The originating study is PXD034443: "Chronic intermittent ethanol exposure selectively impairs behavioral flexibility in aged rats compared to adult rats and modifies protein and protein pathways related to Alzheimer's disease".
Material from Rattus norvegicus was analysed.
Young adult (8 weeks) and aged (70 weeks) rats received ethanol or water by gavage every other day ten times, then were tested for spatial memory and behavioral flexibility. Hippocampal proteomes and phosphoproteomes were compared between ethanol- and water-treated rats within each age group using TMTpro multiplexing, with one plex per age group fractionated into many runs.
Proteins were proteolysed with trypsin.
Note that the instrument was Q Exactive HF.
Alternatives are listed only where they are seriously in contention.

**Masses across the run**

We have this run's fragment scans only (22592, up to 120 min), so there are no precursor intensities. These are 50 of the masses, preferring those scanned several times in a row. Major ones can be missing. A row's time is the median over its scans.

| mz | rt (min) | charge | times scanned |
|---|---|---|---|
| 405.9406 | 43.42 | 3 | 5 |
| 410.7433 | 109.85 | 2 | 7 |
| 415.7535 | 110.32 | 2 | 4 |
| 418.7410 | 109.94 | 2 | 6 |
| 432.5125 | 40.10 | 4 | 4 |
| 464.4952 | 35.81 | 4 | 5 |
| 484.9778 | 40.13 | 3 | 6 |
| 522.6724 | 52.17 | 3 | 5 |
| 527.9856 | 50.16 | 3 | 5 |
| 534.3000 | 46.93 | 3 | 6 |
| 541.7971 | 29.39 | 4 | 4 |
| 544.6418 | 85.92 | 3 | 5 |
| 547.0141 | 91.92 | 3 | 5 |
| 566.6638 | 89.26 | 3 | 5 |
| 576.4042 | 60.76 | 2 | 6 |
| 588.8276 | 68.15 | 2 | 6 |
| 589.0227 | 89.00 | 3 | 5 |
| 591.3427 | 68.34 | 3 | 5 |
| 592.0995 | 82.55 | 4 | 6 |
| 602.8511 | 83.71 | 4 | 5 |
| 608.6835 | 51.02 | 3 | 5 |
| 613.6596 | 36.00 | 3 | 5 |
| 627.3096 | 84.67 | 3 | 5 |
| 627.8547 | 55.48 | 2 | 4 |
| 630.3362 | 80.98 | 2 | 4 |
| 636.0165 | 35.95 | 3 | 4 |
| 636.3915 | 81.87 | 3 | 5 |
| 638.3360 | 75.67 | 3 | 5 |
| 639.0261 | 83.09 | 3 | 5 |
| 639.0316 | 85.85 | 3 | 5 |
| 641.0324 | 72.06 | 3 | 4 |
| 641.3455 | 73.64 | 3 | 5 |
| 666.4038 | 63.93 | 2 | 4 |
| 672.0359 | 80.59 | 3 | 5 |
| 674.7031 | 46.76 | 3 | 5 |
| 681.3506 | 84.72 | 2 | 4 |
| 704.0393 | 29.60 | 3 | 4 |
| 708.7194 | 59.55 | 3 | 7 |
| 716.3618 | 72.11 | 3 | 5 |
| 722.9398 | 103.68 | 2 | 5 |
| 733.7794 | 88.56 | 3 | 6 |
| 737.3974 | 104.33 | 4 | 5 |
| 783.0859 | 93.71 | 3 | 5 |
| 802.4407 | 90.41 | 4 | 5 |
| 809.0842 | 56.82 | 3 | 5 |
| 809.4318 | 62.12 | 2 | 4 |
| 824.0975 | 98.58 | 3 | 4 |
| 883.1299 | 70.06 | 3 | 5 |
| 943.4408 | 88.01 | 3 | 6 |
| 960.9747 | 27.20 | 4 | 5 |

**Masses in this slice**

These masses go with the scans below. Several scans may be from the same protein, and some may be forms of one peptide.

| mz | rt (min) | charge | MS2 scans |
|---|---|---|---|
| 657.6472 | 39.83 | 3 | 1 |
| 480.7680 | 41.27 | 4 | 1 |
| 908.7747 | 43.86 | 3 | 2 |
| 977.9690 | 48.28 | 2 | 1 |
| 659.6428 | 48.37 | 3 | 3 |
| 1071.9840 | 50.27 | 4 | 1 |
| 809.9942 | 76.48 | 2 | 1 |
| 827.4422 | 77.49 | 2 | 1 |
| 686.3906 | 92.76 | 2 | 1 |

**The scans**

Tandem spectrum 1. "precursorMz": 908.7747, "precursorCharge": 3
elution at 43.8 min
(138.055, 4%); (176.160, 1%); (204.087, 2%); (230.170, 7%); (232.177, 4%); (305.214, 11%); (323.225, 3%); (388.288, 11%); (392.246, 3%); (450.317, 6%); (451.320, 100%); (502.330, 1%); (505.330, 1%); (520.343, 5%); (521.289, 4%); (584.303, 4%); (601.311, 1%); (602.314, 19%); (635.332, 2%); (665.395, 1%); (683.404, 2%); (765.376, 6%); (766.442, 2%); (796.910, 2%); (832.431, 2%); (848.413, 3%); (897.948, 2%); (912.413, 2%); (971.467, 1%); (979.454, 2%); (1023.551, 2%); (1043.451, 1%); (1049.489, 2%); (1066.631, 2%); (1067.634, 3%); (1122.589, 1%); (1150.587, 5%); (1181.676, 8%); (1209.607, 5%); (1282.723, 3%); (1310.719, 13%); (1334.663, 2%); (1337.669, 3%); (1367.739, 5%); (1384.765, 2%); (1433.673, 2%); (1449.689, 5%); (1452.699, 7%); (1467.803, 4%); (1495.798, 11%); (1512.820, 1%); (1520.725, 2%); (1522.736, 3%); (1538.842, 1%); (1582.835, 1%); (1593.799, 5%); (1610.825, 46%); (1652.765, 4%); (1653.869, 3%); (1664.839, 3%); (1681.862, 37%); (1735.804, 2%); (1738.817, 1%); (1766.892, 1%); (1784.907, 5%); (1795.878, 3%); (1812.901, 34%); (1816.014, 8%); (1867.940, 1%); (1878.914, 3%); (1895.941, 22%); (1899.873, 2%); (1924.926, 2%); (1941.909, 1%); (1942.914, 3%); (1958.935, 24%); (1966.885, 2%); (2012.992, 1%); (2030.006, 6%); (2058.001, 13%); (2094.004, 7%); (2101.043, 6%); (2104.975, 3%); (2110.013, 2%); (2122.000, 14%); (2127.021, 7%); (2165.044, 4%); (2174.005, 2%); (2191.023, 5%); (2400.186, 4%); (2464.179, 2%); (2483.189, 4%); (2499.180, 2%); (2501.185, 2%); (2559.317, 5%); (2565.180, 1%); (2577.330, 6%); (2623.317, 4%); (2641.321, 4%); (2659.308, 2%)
Peptide candidates:
1) [TMTpro]-SENK[TMTpro]NEGQDAMM[Oxidation]YC[Trioxidation]K[TMTpro] (90%)
Peak labels:
ion	m/z
cleaved tag	305.214
b1	392.246
y1	451.320
b2	521.289
y2-H2O	584.303
y2	602.314
b3	635.332
y3	765.376
b9-H2O^2+	796.910
b10-H2O^2+	832.431
y4-CH4SO	848.413
b11-H2O^2+	897.948
y4	912.413
b12-H2O^2+	971.467
y5-CH4SO	979.454
y5	1043.451
b4	1067.634
b5	1181.676
a6	1282.723
b6	1310.719
b7	1367.739
a8	1467.803
b8	1495.798
a9	1582.835
b9-NH3	1593.799
b9	1610.825
a10	1653.869
b10-NH3	1664.839
b10	1681.862
a11	1784.907
b11-NH3	1795.878
b11	1812.901
b12-CH4SO	1895.941
b12-NH3	1942.914
b13-H2O	2104.975

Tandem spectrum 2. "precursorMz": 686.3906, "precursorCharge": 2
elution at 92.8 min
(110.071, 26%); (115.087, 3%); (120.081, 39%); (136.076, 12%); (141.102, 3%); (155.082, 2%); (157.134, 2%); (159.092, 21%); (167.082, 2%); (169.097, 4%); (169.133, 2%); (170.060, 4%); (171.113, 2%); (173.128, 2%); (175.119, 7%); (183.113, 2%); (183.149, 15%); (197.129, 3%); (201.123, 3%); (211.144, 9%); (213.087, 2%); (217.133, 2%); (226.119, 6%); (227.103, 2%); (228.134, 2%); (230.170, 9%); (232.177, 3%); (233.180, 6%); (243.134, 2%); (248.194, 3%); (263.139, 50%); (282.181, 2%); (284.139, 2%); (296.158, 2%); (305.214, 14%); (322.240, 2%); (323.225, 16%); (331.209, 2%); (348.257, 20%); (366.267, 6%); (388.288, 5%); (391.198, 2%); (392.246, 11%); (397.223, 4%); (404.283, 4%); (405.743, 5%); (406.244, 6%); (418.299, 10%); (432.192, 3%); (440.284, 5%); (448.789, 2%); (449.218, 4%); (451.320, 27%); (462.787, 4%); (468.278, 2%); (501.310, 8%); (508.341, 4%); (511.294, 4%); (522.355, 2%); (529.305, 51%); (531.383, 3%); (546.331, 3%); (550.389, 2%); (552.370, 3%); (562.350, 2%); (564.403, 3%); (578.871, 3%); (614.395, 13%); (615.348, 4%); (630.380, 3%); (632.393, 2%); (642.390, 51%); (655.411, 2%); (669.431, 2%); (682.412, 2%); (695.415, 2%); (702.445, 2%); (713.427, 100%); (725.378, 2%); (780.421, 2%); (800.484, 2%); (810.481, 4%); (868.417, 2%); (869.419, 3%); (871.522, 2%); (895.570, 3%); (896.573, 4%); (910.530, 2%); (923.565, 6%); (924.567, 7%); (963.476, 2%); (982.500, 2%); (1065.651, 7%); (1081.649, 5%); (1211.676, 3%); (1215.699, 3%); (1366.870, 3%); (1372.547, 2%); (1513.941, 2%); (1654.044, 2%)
Peptide candidates:
1) [TMTpro]-SHLAPLWPF (99%)
Peak labels:
ion	m/z
imm H	110.071
imm F	120.081
internal AP-CO	141.102
imm W	159.092
internal AP	169.097
internal PL-CO	183.149
internal PL	211.144
y2	263.139
internal LAP	282.181
internal WP	284.139
cleaved tag	305.214
b1	392.246
internal PLW	397.223
b5^2+	405.743
y3	449.218
a2	501.310
b2-H2O	511.294
b2	529.305
a3	614.395
b3	642.390
b4-H2O	695.415
b4	713.427
b5	810.481
a6	895.570
b6	923.565

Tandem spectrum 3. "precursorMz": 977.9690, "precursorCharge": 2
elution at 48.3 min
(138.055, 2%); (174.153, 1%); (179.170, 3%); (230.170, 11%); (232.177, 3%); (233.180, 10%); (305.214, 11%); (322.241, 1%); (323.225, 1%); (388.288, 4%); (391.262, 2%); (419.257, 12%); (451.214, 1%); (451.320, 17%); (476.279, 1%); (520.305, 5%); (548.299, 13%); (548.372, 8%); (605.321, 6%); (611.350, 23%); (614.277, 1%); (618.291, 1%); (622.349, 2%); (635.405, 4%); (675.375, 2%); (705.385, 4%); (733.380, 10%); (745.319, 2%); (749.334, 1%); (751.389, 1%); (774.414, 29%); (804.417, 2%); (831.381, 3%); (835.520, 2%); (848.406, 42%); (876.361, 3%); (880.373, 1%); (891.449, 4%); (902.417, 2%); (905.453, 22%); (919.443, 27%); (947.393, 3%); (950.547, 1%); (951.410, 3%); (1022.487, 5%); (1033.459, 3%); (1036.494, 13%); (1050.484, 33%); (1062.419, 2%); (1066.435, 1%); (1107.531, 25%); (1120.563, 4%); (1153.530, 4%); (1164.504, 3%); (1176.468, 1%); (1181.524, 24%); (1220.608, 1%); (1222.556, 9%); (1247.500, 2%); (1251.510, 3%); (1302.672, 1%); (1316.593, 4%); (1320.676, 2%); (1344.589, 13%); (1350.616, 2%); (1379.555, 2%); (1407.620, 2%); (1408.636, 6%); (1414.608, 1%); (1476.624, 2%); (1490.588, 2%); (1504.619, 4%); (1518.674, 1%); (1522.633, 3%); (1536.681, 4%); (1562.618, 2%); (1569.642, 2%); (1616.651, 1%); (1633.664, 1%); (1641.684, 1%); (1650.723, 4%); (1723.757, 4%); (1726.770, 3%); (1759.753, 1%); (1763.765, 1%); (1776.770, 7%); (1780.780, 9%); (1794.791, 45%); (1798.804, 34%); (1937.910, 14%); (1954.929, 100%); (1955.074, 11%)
Peptide candidates:
1) [TMTpro]-NEGQDAMMYC[Carbamidomethyl]K[TMTpro] (99%)
Peak labels:
ion	m/z
cleaved tag	305.214
a1	391.262
b1	419.257
y1	451.320
a2	520.305
b2	548.299
b3	605.321
y2	611.350
a4	705.385
b4	733.380
y3	774.414
b5-NH3	831.381
b5	848.406
a6	891.449
b6-NH3	902.417
y4	905.453
b6	919.443
a7	1022.487
b7-NH3	1033.459
y5	1036.494
b7	1050.484
y6	1107.531
a8	1153.530
b8-NH3	1164.504
b8	1181.524
y7	1222.556
a9	1316.593
b9	1344.589
y8	1350.616
a10	1476.624
b10	1504.619
y10-H2O	1518.674
y10	1536.681
precursor	1954.929

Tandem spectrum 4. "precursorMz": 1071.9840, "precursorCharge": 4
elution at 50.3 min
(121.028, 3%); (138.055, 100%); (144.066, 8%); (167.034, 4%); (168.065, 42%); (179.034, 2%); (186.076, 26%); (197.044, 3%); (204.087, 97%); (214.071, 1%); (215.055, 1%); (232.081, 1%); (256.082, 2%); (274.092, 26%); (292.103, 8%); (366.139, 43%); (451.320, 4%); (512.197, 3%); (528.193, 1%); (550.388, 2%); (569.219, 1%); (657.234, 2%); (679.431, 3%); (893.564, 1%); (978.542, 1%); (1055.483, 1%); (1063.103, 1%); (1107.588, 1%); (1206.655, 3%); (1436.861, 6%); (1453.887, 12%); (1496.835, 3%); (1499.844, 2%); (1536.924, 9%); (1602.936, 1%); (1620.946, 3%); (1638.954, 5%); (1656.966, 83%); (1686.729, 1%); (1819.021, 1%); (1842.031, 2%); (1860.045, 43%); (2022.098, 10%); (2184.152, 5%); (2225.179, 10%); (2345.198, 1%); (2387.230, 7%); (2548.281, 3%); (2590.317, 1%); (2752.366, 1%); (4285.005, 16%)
Peptide candidates:
1) [TMTpro]-AN[Glycan:HexNAc7Hex6Fuc1NeuAc1]ATIEVK[TMTpro] (90%)
Peak labels:
ion	m/z
HexNAc fragment oxonium	138.055
HexNAc fragment oxonium	144.066
HexNAc-2H2O oxonium	168.065
HexNAc-H2O oxonium	186.076
HexNAc oxonium	204.087
NeuAc-H2O oxonium	274.092
NeuAc oxonium	292.103
HexHexNAc oxonium	366.139
y1	451.320
HexHexNAcFuc oxonium	512.197
Hex2HexNAc oxonium	528.193
y2	550.388
HexHexNAcNeuAc oxonium	657.234
y3	679.431
y5	893.564
Y0	1453.887
Y1	1656.966
Y2	1860.045
Y3	2022.098
Y4	2184.152

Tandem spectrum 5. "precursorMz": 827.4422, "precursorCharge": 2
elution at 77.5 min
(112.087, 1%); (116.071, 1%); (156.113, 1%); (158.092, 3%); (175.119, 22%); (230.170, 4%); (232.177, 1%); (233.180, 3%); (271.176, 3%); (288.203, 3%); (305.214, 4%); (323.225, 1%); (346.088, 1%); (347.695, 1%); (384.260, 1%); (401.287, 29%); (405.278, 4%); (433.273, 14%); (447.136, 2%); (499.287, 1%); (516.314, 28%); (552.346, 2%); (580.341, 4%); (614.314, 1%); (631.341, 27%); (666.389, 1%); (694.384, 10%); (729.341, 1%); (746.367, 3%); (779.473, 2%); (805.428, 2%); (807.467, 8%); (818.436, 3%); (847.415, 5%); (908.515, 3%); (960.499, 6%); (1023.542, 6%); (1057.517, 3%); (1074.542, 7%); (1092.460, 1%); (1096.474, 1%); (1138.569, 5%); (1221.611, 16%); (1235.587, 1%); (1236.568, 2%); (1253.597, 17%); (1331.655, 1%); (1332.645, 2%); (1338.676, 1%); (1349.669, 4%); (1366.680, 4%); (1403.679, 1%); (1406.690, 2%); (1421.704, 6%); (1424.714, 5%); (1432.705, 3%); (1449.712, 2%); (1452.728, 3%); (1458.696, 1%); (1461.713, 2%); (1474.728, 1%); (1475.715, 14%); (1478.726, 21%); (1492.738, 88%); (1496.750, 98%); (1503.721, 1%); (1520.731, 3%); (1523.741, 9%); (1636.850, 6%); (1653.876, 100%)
Peptide candidates:
1) [TMTpro]-QFNLTDDDLLR (99%)
Peak labels:
ion	m/z
imm R-NH3	112.087
y1-NH3	158.092
y1	175.119
y2-NH3	271.176
y2	288.203
cleaved tag	305.214
internal DDD	346.088
y3-NH3	384.260
y3	401.287
a1	405.278
b1	433.273
internal TDDD	447.136
y4-NH3	499.287
y4	516.314
a2	552.346
b2	580.341
y5-NH3	614.314
y5	631.341
a3	666.389
b3	694.384
y6-NH3	729.341
y6	746.367
a4	779.473
b4	807.467
precursor-H2O^2+	818.436
y7	847.415
b5	908.515
y8	960.499
b6	1023.542
y9-NH3	1057.517
y9	1074.542
b7	1138.569
y10	1221.611
b8-H2O	1235.587
b8-NH3	1236.568
b8	1253.597
a9	1338.676
b9	1366.680
precursor	1653.876

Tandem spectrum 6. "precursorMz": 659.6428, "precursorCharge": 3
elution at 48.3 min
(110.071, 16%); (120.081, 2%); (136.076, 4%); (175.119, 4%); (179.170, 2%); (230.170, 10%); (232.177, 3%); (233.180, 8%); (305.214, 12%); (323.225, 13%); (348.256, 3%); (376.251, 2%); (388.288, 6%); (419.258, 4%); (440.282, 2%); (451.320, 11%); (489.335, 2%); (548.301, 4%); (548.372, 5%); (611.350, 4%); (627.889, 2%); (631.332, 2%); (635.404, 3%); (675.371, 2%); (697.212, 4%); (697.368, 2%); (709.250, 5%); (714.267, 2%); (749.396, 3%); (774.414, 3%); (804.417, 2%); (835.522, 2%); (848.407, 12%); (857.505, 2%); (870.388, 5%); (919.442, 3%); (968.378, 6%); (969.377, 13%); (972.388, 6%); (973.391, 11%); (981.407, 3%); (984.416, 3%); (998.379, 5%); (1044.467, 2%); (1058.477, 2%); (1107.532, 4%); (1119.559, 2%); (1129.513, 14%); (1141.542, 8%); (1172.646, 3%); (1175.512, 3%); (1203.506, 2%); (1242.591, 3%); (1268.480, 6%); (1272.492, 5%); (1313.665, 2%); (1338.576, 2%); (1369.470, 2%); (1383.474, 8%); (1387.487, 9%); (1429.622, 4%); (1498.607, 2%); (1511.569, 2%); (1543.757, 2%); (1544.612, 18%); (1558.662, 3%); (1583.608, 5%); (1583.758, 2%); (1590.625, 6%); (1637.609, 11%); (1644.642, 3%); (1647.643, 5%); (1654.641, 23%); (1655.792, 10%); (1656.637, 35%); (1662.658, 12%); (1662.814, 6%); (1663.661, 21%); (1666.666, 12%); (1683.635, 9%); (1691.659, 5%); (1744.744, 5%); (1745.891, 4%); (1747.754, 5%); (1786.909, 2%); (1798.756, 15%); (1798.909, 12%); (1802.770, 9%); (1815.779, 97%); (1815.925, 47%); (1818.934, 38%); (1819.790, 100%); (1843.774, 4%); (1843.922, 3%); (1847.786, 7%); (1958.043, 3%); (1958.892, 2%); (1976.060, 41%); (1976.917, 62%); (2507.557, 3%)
Peptide candidates: not identified

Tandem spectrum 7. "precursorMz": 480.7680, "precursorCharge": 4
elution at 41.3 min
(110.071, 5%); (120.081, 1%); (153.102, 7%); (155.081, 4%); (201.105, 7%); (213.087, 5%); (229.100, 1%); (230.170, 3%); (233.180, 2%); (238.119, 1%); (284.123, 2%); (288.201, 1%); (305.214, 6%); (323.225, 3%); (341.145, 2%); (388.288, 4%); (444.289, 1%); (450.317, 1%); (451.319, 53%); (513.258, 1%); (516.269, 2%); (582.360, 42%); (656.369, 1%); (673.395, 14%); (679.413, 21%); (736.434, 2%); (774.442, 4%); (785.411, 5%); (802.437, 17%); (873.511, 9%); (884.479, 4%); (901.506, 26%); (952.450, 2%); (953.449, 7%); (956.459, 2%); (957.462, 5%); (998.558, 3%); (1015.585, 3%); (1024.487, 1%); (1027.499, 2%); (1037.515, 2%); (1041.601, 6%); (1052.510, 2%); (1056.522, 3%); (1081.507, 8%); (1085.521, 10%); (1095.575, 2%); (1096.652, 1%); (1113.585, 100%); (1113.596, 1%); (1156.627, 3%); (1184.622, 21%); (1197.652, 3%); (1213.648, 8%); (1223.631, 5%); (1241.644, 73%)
Peptide candidates:
1) [TMTpro]-RPDEVPDAGPMK[TMTpro] (99%)
Peak labels:
ion	m/z
internal GP	155.081
internal PM-CO	201.105
internal PD	213.087
internal PM	229.100
internal PDA	284.123
cleaved tag	305.214
internal PDAG	341.145
y1	451.319
y2	582.360
b3-NH3	656.369
b3	673.395
y3	679.413
y4	736.434
a4	774.442
b4-NH3	785.411
b4	802.437
a5	873.511
b5-NH3	884.479
b5	901.506
b6	998.558
b7-H2O	1095.575
b7	1113.585
a8	1156.627
b8	1184.622
a9	1213.648
b9-H2O	1223.631
b9	1241.644

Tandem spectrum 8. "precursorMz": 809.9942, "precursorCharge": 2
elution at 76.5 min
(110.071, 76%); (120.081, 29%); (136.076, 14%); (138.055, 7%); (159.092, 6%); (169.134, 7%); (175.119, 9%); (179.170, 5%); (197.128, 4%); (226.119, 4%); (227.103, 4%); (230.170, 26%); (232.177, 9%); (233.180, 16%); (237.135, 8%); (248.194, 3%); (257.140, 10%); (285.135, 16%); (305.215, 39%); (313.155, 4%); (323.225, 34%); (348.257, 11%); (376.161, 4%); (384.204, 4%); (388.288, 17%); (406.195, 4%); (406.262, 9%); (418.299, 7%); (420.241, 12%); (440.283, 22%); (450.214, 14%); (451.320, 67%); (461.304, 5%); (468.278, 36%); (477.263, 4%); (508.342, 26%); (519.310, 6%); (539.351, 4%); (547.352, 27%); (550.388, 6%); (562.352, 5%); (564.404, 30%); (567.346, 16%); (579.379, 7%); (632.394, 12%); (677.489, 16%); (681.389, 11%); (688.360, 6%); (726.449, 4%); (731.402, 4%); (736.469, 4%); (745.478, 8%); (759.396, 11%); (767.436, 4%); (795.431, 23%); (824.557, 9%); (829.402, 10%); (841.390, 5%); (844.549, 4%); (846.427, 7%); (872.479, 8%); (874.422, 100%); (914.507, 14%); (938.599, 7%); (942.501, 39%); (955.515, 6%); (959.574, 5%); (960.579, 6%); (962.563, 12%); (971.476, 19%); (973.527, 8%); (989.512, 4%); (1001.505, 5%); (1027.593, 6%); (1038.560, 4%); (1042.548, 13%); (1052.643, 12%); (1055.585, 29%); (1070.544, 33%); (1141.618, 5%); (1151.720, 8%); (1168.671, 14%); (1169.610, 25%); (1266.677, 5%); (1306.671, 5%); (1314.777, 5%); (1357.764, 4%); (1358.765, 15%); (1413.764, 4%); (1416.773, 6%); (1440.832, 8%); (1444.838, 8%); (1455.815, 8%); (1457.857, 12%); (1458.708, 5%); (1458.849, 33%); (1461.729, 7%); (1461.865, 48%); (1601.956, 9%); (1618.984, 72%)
Peptide candidates:
1) [TMTpro]-YVNNFILK[TMTpro] (99%)
Peak labels:
ion	m/z
imm F	120.081
imm Y	136.076
cleaved tag	305.215
internal NNF	376.161
a1	440.283
y1	451.320
b1	468.278
a2	539.351
y2	564.404
b2	567.346
y3	677.489
b3	681.389
a4	767.436
b4	795.431
y4	824.557
a5	914.507
y5	938.599
b5	942.501
a6	1027.593
b6-NH3	1038.560
y6	1052.643
b6	1055.585
y7	1151.720
b7	1168.671
precursor	1618.984

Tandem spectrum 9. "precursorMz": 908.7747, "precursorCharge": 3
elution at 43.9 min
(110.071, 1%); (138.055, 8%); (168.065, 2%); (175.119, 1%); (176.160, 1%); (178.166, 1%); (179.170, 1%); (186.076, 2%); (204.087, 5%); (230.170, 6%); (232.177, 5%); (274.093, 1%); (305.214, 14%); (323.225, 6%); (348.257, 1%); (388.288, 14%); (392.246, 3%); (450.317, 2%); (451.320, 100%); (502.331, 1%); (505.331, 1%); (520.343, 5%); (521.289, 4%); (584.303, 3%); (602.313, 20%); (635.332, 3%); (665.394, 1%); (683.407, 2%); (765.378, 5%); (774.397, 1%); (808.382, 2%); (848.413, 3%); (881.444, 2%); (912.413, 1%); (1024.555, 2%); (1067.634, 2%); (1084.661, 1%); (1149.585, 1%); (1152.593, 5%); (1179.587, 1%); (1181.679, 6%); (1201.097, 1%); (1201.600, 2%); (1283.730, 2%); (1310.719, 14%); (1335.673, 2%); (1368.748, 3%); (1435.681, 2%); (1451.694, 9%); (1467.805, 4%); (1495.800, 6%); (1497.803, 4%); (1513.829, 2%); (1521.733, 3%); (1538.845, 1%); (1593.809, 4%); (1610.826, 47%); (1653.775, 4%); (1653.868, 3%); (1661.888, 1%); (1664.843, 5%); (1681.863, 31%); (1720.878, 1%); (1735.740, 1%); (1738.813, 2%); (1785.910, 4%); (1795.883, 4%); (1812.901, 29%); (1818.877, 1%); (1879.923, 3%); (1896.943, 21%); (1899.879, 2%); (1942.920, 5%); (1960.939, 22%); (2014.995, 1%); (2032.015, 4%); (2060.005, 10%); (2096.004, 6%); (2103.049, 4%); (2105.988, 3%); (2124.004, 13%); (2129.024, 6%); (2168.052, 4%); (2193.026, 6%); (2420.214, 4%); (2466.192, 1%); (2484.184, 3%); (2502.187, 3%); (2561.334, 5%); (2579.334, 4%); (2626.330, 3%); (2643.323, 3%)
The same precursor as scan 1 and at about the same time. Recurring here: scan 1's b8, b9, b10, b11, y1, y2, y3 and y4.
Peptide candidates:
1) [TMTpro]-SENK[TMTpro]NEGQDAMM[Oxidation]YC[Trioxidation]K[TMTpro] (90%)
Peak labels:
ion	m/z
cleaved tag	305.214
b1	392.246
y1	451.320
b2	521.289
y2-H2O	584.303
y2	602.313
b3	635.332
y3	765.378
y4-CH4SO	848.413
y4	912.413
b4	1067.634
b5	1181.679
b6	1310.719
a8	1467.805
b8	1495.800
b9-NH3	1593.809
b9	1610.826
a10	1653.868
b10-NH3	1664.843
b10	1681.863
b11-NH3	1795.883
b11	1812.901
b12-NH3	1942.920
b13-NH3	2105.988

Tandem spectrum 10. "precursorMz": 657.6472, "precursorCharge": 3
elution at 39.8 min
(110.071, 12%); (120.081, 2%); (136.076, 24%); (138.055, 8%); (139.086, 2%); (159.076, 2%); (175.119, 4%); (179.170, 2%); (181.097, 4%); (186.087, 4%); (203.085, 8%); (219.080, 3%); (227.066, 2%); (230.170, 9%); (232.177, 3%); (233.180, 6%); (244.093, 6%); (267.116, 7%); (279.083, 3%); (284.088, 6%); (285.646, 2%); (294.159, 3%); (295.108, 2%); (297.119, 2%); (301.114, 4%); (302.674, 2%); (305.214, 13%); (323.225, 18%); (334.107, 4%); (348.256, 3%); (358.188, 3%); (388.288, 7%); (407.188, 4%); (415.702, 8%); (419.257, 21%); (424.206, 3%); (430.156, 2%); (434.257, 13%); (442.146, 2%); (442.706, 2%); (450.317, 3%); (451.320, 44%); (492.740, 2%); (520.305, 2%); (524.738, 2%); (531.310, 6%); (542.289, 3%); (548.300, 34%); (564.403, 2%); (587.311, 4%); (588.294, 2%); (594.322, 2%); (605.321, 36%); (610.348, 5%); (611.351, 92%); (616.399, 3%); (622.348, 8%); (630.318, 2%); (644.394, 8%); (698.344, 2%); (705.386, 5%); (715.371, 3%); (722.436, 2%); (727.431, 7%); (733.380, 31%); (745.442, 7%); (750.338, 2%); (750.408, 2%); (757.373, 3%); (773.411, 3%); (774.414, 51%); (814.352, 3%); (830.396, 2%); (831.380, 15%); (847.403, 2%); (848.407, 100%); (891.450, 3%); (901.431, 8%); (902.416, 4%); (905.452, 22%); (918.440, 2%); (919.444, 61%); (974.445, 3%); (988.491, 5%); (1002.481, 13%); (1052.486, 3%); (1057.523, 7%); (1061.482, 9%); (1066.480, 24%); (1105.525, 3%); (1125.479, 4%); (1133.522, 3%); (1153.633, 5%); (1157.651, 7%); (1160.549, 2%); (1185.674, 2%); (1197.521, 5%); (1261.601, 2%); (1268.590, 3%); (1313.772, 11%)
Compared with scan 3, this peptide measures about 16.00 Da heavier. Recurring here: scan 3's b3, b4, b5, b6, y1, y2, y3 and y4. Shifted by that mass: that scan's b7 to 1066.480, b8 to 1197.521, y5 to 1052.486.
Peptide candidates:
1) [TMTpro]-NEGQDAM[Oxidation]MYC[Carbamidomethyl]K[TMTpro] (99%)
Peak labels:
ion	m/z
imm Y	136.076
internal GQ	186.087
internal AM[Oxidation]	219.080
internal QD	244.093
internal M[Oxidation]M	279.083
internal GQD	301.114
cleaved tag	305.214
internal DAM[Oxidation]	334.107
b1	419.257
internal EGQD	430.156
internal M[Oxidation]MY	442.146
y1	451.320
a2	520.305
b2	548.300
b3-H2O	587.311
b3-NH3	588.294
y2-NH3	594.322
b3	605.321
y2	611.351
a4	705.386
b4-H2O	715.371
b4	733.380
y3	774.414
b5-H2O	830.396
b5-NH3	831.380
b5	848.407
a6	891.450
b6-H2O	901.431
b6-NH3	902.416
y4	905.452
b6	919.444
y5-CH4SO	988.491
b7-CH4SO	1002.481
y5	1052.486
b7	1066.480
b8-CH4SO	1133.522
b8	1197.521

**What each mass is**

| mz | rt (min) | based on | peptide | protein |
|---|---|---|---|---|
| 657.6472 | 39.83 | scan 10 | [TMTpro]-NEGQDAM[Oxidation]MYC[Carbamidomethyl]K[TMTpro] | Nptn |
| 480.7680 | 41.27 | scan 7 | [TMTpro]-RPDEVPDAGPMK[TMTpro] | Nptn |
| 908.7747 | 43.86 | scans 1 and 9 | [TMTpro]-SENK[TMTpro]NEGQDAMM[Oxidation]YC[Trioxidation]K[TMTpro] | Nptn |
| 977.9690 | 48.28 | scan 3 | [TMTpro]-NEGQDAMMYC[Carbamidomethyl]K[TMTpro] | Nptn |
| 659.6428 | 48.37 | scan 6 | unlabelled | - |
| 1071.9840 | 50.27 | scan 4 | [TMTpro]-AN[Glycan:HexNAc7Hex6Fuc1NeuAc1]ATIEVK[TMTpro] | Nptn |
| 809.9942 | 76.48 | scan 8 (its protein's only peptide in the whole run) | [TMTpro]-YVNNFILK[TMTpro] | Klhl9 (rests on one peptide) |
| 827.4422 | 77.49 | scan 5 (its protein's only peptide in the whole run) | [TMTpro]-QFNLTDDDLLR | Gbe1 (rests on one peptide) |
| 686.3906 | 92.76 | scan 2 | [TMTpro]-SHLAPLWPF | Nptn |

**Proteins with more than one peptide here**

- Scans 1, 2, 3, 4, 7, 9 and 10: 5 peptides of Neuroplastin (Nptn, P97546). These scans cover residues 227-234, 245-259, 334-342 and 364-375 of its 393 residues.